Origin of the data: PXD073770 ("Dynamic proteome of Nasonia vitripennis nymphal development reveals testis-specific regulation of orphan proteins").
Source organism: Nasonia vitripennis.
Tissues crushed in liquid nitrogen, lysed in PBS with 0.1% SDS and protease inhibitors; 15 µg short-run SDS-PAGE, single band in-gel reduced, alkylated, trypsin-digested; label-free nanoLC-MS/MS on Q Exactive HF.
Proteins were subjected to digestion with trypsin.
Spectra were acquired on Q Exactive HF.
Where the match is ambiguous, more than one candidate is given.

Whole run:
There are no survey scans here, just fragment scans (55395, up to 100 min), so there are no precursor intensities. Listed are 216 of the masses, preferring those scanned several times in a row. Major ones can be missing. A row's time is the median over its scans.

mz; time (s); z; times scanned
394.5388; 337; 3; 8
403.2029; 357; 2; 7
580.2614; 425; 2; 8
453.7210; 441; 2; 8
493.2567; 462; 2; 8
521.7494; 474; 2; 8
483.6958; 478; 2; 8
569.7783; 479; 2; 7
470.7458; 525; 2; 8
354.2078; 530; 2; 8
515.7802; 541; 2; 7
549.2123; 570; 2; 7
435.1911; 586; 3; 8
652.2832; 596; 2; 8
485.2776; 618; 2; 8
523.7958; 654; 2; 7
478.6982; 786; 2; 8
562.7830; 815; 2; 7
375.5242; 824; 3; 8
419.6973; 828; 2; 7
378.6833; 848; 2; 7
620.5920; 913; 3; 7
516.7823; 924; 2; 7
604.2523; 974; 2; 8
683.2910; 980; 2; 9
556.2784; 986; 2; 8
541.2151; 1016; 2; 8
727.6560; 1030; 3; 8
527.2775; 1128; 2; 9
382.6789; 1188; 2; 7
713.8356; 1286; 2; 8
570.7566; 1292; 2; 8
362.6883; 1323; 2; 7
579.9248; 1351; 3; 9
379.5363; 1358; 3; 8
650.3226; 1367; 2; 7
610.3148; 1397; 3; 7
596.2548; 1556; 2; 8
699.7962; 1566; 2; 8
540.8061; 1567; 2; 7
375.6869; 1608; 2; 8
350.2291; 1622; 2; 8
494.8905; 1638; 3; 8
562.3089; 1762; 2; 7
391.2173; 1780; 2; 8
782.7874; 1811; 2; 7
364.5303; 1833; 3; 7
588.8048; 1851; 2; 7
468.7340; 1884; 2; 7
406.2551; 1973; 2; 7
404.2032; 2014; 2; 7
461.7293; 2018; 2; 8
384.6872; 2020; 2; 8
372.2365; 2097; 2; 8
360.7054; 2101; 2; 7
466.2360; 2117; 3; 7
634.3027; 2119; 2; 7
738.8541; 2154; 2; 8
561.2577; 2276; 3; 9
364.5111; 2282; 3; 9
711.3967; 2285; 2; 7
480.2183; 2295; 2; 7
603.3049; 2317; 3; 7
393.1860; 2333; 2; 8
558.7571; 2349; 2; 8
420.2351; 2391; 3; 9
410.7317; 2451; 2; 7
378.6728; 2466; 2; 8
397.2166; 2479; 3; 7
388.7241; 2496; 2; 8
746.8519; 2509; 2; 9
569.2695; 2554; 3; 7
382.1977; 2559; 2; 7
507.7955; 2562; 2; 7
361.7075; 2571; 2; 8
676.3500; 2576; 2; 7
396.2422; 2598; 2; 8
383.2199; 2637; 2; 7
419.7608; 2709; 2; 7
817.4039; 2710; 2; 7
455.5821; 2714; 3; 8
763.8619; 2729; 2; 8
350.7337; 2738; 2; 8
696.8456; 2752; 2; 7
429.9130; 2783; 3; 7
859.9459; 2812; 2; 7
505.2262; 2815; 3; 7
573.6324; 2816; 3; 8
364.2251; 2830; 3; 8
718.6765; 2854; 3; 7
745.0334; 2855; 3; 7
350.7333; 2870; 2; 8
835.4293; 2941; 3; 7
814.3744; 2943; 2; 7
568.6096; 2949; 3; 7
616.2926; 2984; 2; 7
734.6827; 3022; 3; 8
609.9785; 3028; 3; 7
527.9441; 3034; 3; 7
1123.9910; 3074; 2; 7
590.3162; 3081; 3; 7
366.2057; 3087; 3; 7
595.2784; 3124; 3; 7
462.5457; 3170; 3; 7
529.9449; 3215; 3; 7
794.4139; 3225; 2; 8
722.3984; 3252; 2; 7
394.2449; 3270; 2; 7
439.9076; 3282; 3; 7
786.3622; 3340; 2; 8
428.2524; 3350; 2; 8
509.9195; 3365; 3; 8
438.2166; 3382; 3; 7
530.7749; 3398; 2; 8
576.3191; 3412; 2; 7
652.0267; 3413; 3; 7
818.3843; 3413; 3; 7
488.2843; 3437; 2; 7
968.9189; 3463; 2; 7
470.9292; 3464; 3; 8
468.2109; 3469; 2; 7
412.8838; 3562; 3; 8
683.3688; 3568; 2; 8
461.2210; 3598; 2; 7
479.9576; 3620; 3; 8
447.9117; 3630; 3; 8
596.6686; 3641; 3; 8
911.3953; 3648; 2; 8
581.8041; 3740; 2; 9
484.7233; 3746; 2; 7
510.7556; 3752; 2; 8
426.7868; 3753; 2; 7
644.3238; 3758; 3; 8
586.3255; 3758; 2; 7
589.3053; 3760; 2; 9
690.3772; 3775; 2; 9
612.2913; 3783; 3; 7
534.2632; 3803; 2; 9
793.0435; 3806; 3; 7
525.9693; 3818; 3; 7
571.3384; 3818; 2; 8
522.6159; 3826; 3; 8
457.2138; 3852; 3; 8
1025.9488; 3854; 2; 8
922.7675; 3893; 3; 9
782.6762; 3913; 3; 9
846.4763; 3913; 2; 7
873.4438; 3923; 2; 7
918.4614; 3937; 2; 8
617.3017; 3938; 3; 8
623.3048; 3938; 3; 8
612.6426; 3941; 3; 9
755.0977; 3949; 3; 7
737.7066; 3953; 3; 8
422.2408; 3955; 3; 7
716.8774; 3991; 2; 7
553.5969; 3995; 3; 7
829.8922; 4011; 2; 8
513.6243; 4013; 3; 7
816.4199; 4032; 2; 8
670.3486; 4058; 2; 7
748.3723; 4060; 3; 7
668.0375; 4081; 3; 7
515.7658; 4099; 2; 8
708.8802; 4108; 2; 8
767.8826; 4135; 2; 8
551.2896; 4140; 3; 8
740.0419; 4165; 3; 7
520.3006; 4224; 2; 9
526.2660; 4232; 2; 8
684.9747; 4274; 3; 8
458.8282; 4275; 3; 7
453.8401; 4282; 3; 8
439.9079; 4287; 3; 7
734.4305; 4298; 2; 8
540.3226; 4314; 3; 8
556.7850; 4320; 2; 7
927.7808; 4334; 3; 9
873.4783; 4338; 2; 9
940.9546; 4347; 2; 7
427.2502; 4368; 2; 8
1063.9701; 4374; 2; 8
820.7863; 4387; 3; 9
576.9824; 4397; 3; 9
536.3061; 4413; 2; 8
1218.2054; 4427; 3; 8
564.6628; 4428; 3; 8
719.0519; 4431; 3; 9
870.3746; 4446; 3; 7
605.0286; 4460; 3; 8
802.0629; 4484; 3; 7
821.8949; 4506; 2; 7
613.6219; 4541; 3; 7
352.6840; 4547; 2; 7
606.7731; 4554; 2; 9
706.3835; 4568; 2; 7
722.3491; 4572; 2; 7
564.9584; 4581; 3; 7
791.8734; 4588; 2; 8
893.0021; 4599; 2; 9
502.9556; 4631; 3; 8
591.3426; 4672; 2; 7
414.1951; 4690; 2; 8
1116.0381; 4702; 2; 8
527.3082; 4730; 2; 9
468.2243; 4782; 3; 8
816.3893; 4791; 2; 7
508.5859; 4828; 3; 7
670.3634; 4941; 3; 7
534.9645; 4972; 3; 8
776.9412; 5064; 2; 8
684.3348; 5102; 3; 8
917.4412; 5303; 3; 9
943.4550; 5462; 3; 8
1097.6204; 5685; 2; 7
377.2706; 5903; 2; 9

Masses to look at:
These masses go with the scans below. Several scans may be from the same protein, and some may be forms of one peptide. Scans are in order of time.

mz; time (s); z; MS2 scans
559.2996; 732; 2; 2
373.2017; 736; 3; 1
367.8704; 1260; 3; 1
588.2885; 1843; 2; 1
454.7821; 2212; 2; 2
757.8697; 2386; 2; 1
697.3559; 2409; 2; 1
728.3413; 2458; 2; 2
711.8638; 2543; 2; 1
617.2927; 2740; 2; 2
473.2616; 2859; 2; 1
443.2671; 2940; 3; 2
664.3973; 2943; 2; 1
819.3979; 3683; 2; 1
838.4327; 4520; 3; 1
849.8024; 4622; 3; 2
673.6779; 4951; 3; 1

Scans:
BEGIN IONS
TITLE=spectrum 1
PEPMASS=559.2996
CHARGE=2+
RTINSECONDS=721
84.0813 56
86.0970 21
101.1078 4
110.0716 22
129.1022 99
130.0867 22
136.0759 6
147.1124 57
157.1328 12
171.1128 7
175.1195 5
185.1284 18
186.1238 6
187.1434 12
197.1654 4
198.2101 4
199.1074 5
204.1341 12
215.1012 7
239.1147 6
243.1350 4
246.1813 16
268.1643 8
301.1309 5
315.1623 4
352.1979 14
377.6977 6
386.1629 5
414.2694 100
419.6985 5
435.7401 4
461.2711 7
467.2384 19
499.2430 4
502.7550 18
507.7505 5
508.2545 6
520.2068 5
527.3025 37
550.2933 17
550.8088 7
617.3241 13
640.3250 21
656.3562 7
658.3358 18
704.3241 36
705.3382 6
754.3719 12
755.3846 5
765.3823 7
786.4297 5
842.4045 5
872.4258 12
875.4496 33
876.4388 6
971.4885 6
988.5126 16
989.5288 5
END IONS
ID: LAM(+15.99)KEDPAVK
Chance of being right: 0.99
Protein: Uncharacterized protein (A0A7M7HIQ2)
Ion assignments: 147.1124 is y1 +K; 246.1813 is y2 +V; 414.2694 is y4 +PA; 658.3358 is y6 +ED; 786.4297 is y7 +K; 467.2384 is y8²⁺ +M(+15.99); 502.7550 is y9²⁺ +A; 185.1284 is b2 +LA; 704.3241 is b6; 872.4258 is b8 +PA; 971.4885 is b9 +V; 129.1022 is y1-H2O; 130.0867 is y1-NH3; 640.3250 is y6-H2O; 268.1643 is b3-CH4SO; 157.1328 is a2; 527.3025 is precursor-CH4SO²⁺; 550.2933 is precursor-H2O²⁺; 171.1128 is AV internal; 520.2068 is M(+15.99)KED internal; 84.0813 is K-NH3 immonium; 86.0970 is L/I immonium; 101.1078 is K immonium

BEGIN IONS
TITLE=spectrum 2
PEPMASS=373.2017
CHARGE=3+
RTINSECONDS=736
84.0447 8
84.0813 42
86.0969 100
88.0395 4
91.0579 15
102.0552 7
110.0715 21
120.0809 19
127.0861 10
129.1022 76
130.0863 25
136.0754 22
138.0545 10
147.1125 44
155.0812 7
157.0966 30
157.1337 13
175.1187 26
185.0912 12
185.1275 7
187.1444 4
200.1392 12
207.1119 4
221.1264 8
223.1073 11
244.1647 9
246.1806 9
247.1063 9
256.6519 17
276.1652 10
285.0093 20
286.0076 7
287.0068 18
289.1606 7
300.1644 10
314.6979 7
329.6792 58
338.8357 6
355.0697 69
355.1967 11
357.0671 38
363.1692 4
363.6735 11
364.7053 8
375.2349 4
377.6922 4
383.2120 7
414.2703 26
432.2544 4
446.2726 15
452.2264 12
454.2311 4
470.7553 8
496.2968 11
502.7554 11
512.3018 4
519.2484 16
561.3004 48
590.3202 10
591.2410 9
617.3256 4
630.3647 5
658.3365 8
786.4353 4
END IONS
Same neutral mass as scan 1, at another charge and at about the same time. Shared peaks include that scan's b2, y1, y2, y4, y6, y7 and y9²⁺.
ID: LAM(+15.99)KEDPAVK
Chance of being right: 0.99
Protein: Uncharacterized protein (A0A7M7HIQ2)
Ion assignments: 147.1125 is y1 +K; 246.1806 is y2 +V; 414.2703 is y4 +PA; 658.3365 is y6 +ED; 786.4353 is y7 +K; 502.7554 is y9²⁺ +AM(+15.99); 185.1275 is b2 +LA; 129.1022 is y1-H2O; 130.0863 is y1-NH3; 470.7553 is y9-CH4SO²⁺; 157.1337 is a2; 84.0447 is E-H2O immonium; 84.0813 is K-NH3 immonium; 86.0969 is L/I immonium; 88.0395 is D immonium; 102.0552 is E immonium

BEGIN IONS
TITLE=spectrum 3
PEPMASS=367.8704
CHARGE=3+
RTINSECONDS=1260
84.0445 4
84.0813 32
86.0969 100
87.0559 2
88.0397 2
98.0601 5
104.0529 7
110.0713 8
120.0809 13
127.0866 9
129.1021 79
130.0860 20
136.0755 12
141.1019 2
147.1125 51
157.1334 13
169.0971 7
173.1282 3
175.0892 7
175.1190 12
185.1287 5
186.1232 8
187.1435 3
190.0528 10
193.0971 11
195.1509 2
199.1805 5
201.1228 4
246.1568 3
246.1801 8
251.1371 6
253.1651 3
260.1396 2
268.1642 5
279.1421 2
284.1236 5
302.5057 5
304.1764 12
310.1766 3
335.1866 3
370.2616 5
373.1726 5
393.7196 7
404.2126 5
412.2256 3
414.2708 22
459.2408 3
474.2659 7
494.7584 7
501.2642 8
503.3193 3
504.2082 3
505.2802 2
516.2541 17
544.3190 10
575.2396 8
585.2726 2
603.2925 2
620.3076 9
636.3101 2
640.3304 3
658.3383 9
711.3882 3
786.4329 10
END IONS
Against scan 2, the neutral mass is about 15.99 Da lighter. Shared peaks include scan 2's b2, y1, y2, y4, y6 and y7. Shifted by that mass, divided by the ion's charge: that scan's y9²⁺ to 494.7584.
ID: LAMKEDPAVK
Chance of being right: 0.99
Protein: Uncharacterized protein (A0A7M7HIQ2)
Ion assignments: 147.1125 is y1 +K; 246.1801 is y2 +V; 414.2708 is y4 +PA; 658.3383 is y6 +ED; 786.4329 is y7 +K; 393.7196 is y7²⁺; 459.2408 is y8²⁺ +M; 494.7584 is y9²⁺ +A; 185.1287 is b2 +LA; 129.1021 is y1-H2O; 130.0860 is y1-NH3; 640.3304 is y6-H2O; 157.1334 is a2; 141.1019 is PA-CO internal; 169.0971 is PA internal; 260.1396 is MK internal; 268.1642 is PAV internal; 284.1236 is DPA internal; 373.1726 is KED internal; 504.2082 is MKED internal; 84.0445 is E-H2O immonium; 84.0813 is K-NH3 immonium; 86.0969 is L/I immonium; 88.0397 is D immonium; 104.0529 is M immonium

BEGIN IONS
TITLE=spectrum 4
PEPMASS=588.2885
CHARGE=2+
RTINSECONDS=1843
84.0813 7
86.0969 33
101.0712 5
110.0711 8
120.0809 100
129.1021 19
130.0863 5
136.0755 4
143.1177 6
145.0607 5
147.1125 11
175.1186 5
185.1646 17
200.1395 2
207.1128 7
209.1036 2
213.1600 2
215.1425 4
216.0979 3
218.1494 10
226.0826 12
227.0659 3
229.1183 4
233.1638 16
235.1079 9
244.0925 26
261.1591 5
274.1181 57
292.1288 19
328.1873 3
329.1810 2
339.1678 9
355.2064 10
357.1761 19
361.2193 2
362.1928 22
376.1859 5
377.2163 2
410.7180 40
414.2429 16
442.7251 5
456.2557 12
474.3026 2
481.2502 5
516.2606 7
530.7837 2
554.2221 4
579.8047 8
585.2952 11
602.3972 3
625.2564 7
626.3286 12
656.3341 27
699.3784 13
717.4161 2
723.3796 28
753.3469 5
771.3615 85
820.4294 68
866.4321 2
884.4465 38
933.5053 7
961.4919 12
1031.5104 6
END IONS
ID: GSFLDAETHAK
Chance of being right: 0.99
Protein: Uncharacterized protein (A0A7M7HIQ2)
Ion assignments: 147.1125 is y1 +K; 218.1494 is y2 +A; 355.2064 is y3 +H; 456.2557 is y4 +T; 585.2952 is y5 +E; 656.3341 is y6 +A; 771.3615 is y7 +D; 884.4465 is y8 +L; 442.7251 is y8²⁺; 1031.5104 is y9 +F; 516.2606 is y9²⁺; 145.0607 is b2 +GS; 292.1288 is b3 +F; 129.1021 is y1-H2O; 130.0863 is y1-NH3; 200.1395 is y2-H2O; 753.3469 is y7-H2O; 866.4321 is y8-H2O; 274.1181 is b3-H2O; 207.1128 is SF-CO internal; 209.1036 is HA internal; 229.1183 is LD internal; 233.1638 is FL-CO internal; 235.1079 is SF internal; 261.1591 is FL internal; 376.1859 is FLD internal; 84.0813 is K-NH3 immonium; 86.0969 is L/I immonium; 110.0711 is H immonium; 120.0809 is F immonium
Likely interfering peptide: QDLPPPDAAPR [z=2] - 175.1186 is y1; 244.0925 is b2; 357.1761 is b3; 414.2429 is y4; 626.3286 is y6; 723.3796 is y7; 820.4294 is y8

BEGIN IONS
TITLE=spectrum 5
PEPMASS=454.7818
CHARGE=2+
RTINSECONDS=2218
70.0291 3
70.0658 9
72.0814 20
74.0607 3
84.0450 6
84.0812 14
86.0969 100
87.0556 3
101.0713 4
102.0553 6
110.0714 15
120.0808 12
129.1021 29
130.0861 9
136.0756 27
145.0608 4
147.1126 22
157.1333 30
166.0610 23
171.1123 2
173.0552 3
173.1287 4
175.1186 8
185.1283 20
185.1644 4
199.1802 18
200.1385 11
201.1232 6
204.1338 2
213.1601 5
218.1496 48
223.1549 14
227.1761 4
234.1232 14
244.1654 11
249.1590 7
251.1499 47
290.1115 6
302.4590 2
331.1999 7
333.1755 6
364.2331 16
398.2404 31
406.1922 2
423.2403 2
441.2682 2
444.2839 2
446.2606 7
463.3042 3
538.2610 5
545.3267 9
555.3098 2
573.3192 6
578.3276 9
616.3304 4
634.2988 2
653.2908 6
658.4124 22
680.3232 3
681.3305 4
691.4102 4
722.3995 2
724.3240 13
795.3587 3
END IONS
ID: IHLVLDAK
Chance of being right: 0.99
Protein: Uncharacterized protein (A0A7M7HIQ2)
Ion assignments: 147.1126 is y1 +K; 218.1496 is y2 +A; 333.1755 is y3 +D; 446.2606 is y4 +L; 545.3267 is y5 +V; 658.4124 is y6 +L; 398.2404 is y7²⁺ +H; 251.1499 is b2 +IH; 364.2331 is b3 +L; 463.3042 is b4 +V; 691.4102 is b6 +LD; 129.1021 is y1-H2O; 130.0861 is y1-NH3; 200.1385 is y2-H2O; 201.1232 is y2-NH3; 223.1549 is a2; 185.1644 is LV-CO internal; 213.1601 is LV internal; 441.2682 is LVLD internal; 72.0814 is V immonium; 84.0812 is K-NH3 immonium; 86.0969 is L/I immonium; 110.0714 is H immonium
Likely interfering peptide: LAADDFTR [z=2] - 175.1186 is y1; 185.1283 is b2; 538.2610 is y4; 653.2908 is y5; 724.3240 is y6; 795.3587 is y7

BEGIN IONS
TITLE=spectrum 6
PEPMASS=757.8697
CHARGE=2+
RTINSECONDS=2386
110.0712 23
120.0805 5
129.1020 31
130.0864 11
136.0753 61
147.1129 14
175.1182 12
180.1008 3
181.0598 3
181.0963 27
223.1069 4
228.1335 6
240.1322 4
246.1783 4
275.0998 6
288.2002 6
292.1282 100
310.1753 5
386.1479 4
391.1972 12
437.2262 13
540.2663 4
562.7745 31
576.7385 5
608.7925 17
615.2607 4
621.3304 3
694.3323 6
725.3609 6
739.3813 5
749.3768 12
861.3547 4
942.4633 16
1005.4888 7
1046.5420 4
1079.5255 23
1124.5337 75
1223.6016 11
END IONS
ID: unknown

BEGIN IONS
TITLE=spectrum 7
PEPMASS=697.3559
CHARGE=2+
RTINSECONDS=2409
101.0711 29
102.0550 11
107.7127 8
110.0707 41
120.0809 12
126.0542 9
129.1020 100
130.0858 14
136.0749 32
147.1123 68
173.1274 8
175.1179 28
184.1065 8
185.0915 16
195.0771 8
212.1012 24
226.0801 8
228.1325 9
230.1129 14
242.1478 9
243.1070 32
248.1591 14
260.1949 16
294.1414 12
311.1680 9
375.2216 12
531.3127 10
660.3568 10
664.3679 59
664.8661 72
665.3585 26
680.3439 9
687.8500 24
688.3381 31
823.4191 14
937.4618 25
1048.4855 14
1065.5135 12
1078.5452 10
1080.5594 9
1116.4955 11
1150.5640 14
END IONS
ID: QTVQNYEGVDIK
Chance of being right: 0.90
Protein: Protein detached (A0A7M7Q8D5)
Ion assignments: 147.1123 is y1 +K; 260.1949 is y2 +I; 375.2216 is y3 +D; 531.3127 is y5 +GV; 660.3568 is y6 +E; 823.4191 is y7 +Y; 937.4618 is y8 +N; 1065.5135 is y9 +Q; 230.1129 is b2 +QT; 129.1020 is y1-H2O; 130.0858 is y1-NH3; 1048.4855 is y9-NH3; 212.1012 is b2-H2O; 311.1680 is b3-H2O; 1116.4955 is b10-H2O; 101.0711 is a1; 688.3381 is precursor-H2O²⁺; 102.0550 is E immonium; 136.0749 is Y immonium

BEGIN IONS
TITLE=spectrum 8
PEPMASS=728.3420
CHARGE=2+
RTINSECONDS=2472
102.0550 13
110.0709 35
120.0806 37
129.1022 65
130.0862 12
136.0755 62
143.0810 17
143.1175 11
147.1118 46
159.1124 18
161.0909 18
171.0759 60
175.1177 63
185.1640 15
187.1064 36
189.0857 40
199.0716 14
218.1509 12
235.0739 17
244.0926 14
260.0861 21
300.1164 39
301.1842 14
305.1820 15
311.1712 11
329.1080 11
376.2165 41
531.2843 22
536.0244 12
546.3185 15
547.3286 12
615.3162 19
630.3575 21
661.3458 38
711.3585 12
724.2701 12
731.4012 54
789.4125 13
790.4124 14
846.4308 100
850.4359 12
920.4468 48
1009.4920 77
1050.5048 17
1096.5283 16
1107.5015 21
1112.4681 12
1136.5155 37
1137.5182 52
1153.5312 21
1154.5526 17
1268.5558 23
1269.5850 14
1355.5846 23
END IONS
ID: VSDGSYDTVENIR as its M+1 isotope
Chance of being right: 0.99
Protein: Ubiquitin conjugation factor E4 A (A0A7M7H7Q6)
Ion assignments: 175.1177 is y1 +R; 531.2843 is y4 +ENI; 630.3575 is y5 +V; 731.4012 is y6 +T; 846.4308 is y7 +D; 1009.4920 is y8 +Y; 1096.5283 is y9 +S; 1153.5312 is y10 +G; 1268.5558 is y11 +D; 1355.5846 is y12 +S; 187.1064 is b2 +VS; 724.2701 is b7; 1136.5155 is y10-NH3; 159.1124 is a2; 260.0861 is SDG internal; 102.0550 is E immonium; 136.0755 is Y immonium; 1137.5182 is y10-NH3 isotope

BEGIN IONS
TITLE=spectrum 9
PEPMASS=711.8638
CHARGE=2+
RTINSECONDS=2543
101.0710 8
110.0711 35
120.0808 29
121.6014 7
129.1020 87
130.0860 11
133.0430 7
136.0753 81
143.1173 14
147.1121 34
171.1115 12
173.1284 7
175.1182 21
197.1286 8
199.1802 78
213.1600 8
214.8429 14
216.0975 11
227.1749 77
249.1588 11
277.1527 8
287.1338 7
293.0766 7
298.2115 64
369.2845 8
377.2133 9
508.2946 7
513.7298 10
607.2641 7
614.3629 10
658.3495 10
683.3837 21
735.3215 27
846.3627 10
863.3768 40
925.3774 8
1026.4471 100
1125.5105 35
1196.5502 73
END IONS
ID: LIAVYQQDDTTR
Chance of being right: 0.99
Protein: Protein detached (A0A7M7Q8D5)
Ion assignments: 175.1182 is y1 +R; 377.2133 is y3 +TT; 607.2641 is y5 +DD; 735.3215 is y6 +Q; 863.3768 is y7 +Q; 1026.4471 is y8 +Y; 513.7298 is y8²⁺; 1125.5105 is y9 +V; 1196.5502 is y10 +A; 227.1749 is b2 +LI; 298.2115 is b3 +A; 846.3627 is y7-NH3; 199.1802 is a2; 143.1173 is AV-CO internal; 171.1115 is AV internal; 101.0710 is Q immonium; 136.0753 is Y immonium

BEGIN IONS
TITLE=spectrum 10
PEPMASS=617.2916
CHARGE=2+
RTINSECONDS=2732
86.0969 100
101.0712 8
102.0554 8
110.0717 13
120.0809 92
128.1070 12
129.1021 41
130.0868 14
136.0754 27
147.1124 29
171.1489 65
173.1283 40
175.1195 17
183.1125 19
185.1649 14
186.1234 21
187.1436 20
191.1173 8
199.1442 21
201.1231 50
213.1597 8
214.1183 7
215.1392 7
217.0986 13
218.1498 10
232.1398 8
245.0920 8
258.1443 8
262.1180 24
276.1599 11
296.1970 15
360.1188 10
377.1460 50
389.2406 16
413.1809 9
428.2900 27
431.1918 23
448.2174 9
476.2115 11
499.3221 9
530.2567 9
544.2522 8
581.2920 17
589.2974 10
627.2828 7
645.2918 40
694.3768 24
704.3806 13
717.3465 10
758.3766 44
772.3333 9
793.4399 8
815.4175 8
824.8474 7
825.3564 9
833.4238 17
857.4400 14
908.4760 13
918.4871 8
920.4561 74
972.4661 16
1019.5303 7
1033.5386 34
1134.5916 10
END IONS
ID: FNDVITSM(+15.99)YK
Chance of being right: 0.90
Protein: Uncharacterized protein (A0A7M7HIQ2)
Ion assignments: 147.1124 is y1 +K; 544.2522 is y4 +SM(+15.99)Y; 645.2918 is y5 +T; 758.3766 is y6 +I; 857.4400 is y7 +V; 972.4661 is y8 +D; 262.1180 is b2 +FN; 377.1460 is b3 +D; 476.2115 is b4 +V; 589.2974 is b5 +I; 129.1021 is y1-H2O; 130.0868 is y1-NH3; 581.2920 is y5-CH4SO; 627.2828 is y5-H2O; 694.3768 is y6-CH4SO; 793.4399 is y7-CH4SO; 908.4760 is y8-CH4SO; 245.0920 is b2-NH3; 360.1188 is b3-NH3; 448.2174 is a4; 86.0969 is L/I immonium; 120.0809 is F immonium; 136.0754 is Y immonium
Likely interfering peptide: VTISETDVIEK [z=2] - 201.1231 is b2; 389.2406 is y3; 704.3806 is y6; 833.4238 is y7; 920.4561 is y8; 1033.5386 is y9; 1134.5916 is y10

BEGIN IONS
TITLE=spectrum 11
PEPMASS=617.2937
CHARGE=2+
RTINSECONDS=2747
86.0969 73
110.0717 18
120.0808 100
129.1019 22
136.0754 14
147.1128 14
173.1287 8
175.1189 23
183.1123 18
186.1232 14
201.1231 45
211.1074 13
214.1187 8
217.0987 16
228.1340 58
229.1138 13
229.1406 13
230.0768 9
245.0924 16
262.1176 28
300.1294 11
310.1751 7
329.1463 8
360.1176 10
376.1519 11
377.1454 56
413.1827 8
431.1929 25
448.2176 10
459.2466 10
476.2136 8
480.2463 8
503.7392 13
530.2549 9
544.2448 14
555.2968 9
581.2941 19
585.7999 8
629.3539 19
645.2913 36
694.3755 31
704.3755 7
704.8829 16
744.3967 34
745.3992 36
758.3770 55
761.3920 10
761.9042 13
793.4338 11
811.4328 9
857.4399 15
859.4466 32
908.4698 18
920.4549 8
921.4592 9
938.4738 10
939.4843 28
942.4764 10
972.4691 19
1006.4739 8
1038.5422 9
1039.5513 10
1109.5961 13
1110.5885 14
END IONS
The same precursor as scan 10 and at about the same time. The peaks in common include scan 10's b3, b4, y1, y4, y5, y6, y7 and y8.
ID: FNDVITSM(+15.99)YK
Chance of being right: 0.99
Protein: Uncharacterized protein (A0A7M7HIQ2)
Ion assignments: 147.1128 is y1 +K; 310.1751 is y2 +Y; 544.2448 is y4 +SM(+15.99); 645.2913 is y5 +T; 758.3770 is y6 +I; 857.4399 is y7 +V; 972.4691 is y8 +D; 262.1176 is b2 +FN; 377.1454 is b3 +D; 476.2136 is b4 +V; 129.1019 is y1-H2O; 480.2463 is y4-CH4SO; 581.2941 is y5-CH4SO; 694.3755 is y6-CH4SO; 908.4698 is y8-CH4SO; 245.0924 is b2-NH3; 360.1176 is b3-NH3; 448.2176 is a4; 329.1463 is NDV internal; 86.0969 is L/I immonium; 120.0808 is F immonium; 136.0754 is Y immonium

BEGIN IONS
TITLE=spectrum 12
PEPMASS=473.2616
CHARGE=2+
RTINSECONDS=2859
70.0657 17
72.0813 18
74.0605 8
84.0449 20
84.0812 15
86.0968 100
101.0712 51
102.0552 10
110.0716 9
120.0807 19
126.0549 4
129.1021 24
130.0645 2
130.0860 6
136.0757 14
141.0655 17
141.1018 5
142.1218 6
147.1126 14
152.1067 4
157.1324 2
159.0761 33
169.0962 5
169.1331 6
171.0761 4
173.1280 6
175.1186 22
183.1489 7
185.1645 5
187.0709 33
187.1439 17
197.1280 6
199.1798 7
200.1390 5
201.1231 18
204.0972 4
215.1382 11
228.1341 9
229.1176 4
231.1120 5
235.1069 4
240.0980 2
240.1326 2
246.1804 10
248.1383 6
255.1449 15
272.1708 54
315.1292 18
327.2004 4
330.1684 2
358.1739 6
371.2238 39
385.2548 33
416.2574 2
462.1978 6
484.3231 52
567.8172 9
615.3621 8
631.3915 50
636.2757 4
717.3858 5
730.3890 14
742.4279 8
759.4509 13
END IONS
ID: GEQFVIPR
Chance of being right: 0.99
Protein: Uncharacterized protein (A0A7M7HIQ2)
Ion assignments: 175.1186 is y1 +R; 272.1708 is y2 +P; 385.2548 is y3 +I; 484.3231 is y4 +V; 631.3915 is y5 +F; 759.4509 is y6 +Q; 187.0709 is b2 +GE; 315.1292 is b3 +Q; 462.1978 is b4 +F; 255.1449 is y2-NH3; 742.4279 is y6-NH3; 159.0761 is a2; 70.0657 is P immonium; 72.0813 is V immonium; 84.0449 is E-H2O immonium; 86.0968 is L/I immonium; 101.0712 is Q immonium; 102.0552 is E immonium; 120.0807 is F immonium

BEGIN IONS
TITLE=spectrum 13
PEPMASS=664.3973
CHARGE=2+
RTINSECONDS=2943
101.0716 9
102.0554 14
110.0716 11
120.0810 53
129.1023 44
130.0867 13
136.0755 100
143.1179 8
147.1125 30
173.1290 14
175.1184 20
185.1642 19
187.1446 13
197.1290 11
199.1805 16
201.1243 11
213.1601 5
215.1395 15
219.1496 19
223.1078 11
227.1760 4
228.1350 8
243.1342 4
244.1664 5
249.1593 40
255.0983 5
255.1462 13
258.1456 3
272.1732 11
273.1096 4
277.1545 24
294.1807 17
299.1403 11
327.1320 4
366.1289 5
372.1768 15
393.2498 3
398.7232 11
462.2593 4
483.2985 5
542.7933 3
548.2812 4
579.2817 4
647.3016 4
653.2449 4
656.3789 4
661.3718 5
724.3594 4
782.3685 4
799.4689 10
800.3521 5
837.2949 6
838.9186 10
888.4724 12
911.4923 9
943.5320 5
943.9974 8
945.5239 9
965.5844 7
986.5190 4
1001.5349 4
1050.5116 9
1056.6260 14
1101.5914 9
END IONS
ID: ILRGEQFVIPR
Chance of being right: 0.95
Protein: Uncharacterized protein (A0A7M7HIQ2)
Ion assignments: 175.1184 is y1 +R; 272.1732 is y2 +P; 945.5239 is y8; 227.1760 is b2 +IL; 943.5320 is b8; 1056.6260 is b9 +I; 255.1462 is y2-NH3; 542.7933 is y9-NH3²⁺; 199.1805 is a2; 101.0716 is Q immonium; 102.0554 is E immonium; 120.0810 is F immonium

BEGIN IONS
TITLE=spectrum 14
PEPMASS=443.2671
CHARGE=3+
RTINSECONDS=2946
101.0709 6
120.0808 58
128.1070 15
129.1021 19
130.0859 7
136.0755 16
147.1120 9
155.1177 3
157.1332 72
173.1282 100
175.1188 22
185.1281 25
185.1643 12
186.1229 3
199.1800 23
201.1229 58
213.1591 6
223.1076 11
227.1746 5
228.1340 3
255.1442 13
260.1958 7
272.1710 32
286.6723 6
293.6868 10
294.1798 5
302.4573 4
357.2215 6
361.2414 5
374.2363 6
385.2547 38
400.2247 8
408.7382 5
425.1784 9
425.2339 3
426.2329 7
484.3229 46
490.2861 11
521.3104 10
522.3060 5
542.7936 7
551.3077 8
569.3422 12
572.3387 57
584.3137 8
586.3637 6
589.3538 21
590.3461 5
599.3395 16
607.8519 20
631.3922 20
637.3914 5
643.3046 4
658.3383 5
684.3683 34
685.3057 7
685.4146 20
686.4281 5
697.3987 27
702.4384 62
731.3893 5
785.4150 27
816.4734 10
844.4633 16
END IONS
Same neutral mass as scan 13, in a different charge state and at about the same time. Recurring here: scan 13's b2, y1 and y2.
ID: ILRGEQFVIPR
Chance of being right: 0.99
Protein: Uncharacterized protein (A0A7M7HIQ2)
Ion assignments: 175.1188 is y1 +R; 272.1710 is y2 +P; 385.2547 is y3 +I; 484.3229 is y4 +V; 631.3922 is y5 +F; 551.3077 is y9²⁺; 607.8519 is y10²⁺ +L; 227.1746 is b2 +IL; 569.3422 is b5 +RGE; 697.3987 is b6 +Q; 844.4633 is b7 +F; 255.1442 is y2-NH3; 542.7936 is y9-NH3²⁺; 599.3395 is y10-NH3²⁺; 199.1800 is a2; 816.4734 is a7; 101.0709 is Q immonium; 120.0808 is F immonium
Likely interfering peptide: VTYFNIK [z=2] - 147.1120 is y1; 201.1229 is b2; 260.1958 is y2; 374.2363 is y3; 521.3104 is y4; 684.3683 is y5; 785.4150 is y6

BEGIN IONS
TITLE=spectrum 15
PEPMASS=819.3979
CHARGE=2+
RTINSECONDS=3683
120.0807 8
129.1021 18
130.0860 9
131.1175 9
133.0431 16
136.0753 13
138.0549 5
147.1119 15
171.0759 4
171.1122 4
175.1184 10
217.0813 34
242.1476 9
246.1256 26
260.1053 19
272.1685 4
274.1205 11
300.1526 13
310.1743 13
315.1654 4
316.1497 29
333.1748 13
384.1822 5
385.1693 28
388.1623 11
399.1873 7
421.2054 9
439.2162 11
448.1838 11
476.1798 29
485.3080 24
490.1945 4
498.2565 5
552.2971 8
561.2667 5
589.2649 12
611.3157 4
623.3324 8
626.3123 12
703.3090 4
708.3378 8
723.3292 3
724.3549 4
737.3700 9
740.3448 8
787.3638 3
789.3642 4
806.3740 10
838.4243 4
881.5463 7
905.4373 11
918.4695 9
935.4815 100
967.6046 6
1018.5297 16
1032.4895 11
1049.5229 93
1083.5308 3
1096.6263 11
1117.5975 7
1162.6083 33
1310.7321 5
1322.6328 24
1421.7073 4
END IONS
ID: no peptide assigned

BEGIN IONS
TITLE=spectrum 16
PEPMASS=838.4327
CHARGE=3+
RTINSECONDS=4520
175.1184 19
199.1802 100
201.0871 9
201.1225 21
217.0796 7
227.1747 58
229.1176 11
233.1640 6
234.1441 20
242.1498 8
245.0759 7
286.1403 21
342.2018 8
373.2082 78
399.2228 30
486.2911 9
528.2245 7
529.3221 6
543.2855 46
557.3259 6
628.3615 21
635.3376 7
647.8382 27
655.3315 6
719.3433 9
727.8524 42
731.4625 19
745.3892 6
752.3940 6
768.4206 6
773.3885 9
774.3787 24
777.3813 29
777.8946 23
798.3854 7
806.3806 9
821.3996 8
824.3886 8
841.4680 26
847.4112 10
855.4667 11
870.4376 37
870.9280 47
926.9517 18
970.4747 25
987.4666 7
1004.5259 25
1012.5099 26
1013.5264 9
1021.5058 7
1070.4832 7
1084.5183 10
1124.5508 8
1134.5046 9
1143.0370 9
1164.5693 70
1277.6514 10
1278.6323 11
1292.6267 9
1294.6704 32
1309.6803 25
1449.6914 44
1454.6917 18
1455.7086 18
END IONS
ID: unassigned

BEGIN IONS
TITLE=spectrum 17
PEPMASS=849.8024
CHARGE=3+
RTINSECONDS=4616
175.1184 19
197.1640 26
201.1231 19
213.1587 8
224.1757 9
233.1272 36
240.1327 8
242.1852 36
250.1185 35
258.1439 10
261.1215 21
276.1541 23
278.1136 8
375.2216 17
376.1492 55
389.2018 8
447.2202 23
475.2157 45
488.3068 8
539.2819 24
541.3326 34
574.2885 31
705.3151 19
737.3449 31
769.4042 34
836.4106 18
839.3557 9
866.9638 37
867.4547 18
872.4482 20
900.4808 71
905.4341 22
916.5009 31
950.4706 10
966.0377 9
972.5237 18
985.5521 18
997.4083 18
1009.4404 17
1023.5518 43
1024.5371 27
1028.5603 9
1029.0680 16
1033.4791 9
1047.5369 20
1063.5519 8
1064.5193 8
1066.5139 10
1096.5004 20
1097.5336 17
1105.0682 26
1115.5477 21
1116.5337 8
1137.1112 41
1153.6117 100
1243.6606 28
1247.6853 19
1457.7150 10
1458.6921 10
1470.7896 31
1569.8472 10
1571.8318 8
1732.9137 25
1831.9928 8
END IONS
ID: KIPYDVVYVNLSQKPEWLVEK
Chance of being right: 0.99
Protein: Uncharacterized protein (A0A7M7HIQ2)
Ion assignments: 276.1541 is y2 +EK; 375.2216 is y3 +V; 488.3068 is y4 +L; 900.4808 is y7 +PEW; 1028.5603 is y8 +K; 1243.6606 is y10 +SQ; 1470.7896 is y12 +NL; 1569.8472 is y13 +V; 1732.9137 is y14 +Y; 866.9638 is y14²⁺; 1831.9928 is y15 +V; 916.5009 is y15²⁺; 966.0377 is y16²⁺ +V; 1023.5518 is y17²⁺ +D; 1105.0682 is y18²⁺ +Y; 1153.6117 is y19²⁺ +P; 769.4042 is y19³⁺; 242.1852 is b2 +KI; 258.1439 is y2-H2O; 224.1757 is b2-H2O; 376.1492 is PYD internal; 475.2157 is PYDV internal; 574.2885 is PYDVV internal; 737.3449 is PYDVVY internal

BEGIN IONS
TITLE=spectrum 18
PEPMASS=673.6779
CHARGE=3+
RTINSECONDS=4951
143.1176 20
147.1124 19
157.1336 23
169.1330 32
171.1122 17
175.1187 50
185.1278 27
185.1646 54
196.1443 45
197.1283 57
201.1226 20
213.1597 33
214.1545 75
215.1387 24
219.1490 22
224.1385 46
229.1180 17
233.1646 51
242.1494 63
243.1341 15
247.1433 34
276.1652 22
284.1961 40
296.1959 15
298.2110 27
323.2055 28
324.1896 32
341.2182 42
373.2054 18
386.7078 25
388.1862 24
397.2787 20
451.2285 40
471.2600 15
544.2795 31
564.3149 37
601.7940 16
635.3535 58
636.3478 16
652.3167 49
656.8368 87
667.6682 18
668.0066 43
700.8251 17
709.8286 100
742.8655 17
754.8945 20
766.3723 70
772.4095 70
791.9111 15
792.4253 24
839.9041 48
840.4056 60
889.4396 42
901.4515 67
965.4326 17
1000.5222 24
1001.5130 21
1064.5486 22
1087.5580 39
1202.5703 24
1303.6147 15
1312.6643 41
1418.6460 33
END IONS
ID: QLVFIDTDSVEHAIFER
Chance of being right: 0.99
Protein: Ubiquitin conjugation factor E4 A (A0A7M7H7Q6)
Ion assignments: 175.1187 is y1 +R; 451.2285 is y3 +FE; 564.3149 is y4 +I; 635.3535 is y5 +A; 772.4095 is y6 +H; 386.7078 is y6²⁺; 901.4515 is y7 +E; 1000.5222 is y8 +V; 1087.5580 is y9 +S; 544.2795 is y9²⁺; 1202.5703 is y10 +D; 601.7940 is y10²⁺; 1303.6147 is y11 +T; 652.3167 is y11²⁺; 1418.6460 is y12 +D; 709.8286 is y12²⁺; 766.3723 is y13²⁺ +I; 839.9041 is y14²⁺ +F; 889.4396 is y15²⁺ +V; 242.1494 is b2 +QL; 341.2182 is b3 +V; 700.8251 is y12-H2O²⁺; 224.1385 is b2-H2O; 323.2055 is b3-H2O; 324.1896 is b3-NH3; 471.2600 is b4-NH3; 214.1545 is a2; 667.6682 is precursor-H2O³⁺; 668.0066 is precursor-NH3³⁺; 157.1336 is AI-CO internal; 185.1278 is AI internal; 185.1646 is LV-CO internal; 201.1226 is ID-CO internal; 213.1597 is LV internal; 219.1490 is VF-CO internal; 229.1180 is ID internal; 247.1433 is VF internal; 840.4056 is y14²⁺ isotope

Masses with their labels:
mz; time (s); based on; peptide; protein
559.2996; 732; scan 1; LAM(+15.99)KEDPAVK; Uncharacterized protein (A0A7M7HIQ2)
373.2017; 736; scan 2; LAM(+15.99)KEDPAVK; Uncharacterized protein (A0A7M7HIQ2)
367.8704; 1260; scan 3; LAMKEDPAVK; Uncharacterized protein (A0A7M7HIQ2)
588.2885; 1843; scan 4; GSFLDAETHAK; Uncharacterized protein (A0A7M7HIQ2)
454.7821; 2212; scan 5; IHLVLDAK; Uncharacterized protein (A0A7M7HIQ2)
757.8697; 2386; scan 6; unknown; -
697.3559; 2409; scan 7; QTVQNYEGVDIK; Protein detached (A0A7M7Q8D5)
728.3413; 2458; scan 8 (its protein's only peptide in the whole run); VSDGSYDTVENIR as its M+1 isotope; Ubiquitin conjugation factor E4 A (A0A7M7H7Q6) (rests on one peptide)
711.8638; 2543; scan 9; LIAVYQQDDTTR; Protein detached (A0A7M7Q8D5)
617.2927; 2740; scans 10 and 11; FNDVITSM(+15.99)YK; Uncharacterized protein (A0A7M7HIQ2)
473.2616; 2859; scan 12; GEQFVIPR; Uncharacterized protein (A0A7M7HIQ2)
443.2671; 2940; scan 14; ILRGEQFVIPR; Uncharacterized protein (A0A7M7HIQ2)
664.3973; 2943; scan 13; ILRGEQFVIPR; Uncharacterized protein (A0A7M7HIQ2)
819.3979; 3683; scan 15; unknown; -
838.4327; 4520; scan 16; unknown; -
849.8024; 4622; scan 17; KIPYDVVYVNLSQKPEWLVEK; Uncharacterized protein (A0A7M7HIQ2)
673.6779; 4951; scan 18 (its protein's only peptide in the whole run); QLVFIDTDSVEHAIFER; Ubiquitin conjugation factor E4 A (A0A7M7H7Q6) (rests on one peptide)

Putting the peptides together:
- Scans 1, 2, 3, 4, 5, 10, 11, 12, 13, 14 and 17: 7 peptides of Uncharacterized protein (A0A7M7HIQ2). These scans cover residues 35-63, 117-126, 184-194 and 205-225 of its 241 residues.
- Scans 7 and 9: 2 peptides of Protein detached (A0A7M7Q8D5). These scans cover residues 184-195 and 3073-3084 of its 4131 residues.
- Scans 8 and 18: 2 peptides of Ubiquitin conjugation factor E4 A (A0A7M7H7Q6). These scans cover residues 95-111 and 157-169 of its 1048 residues.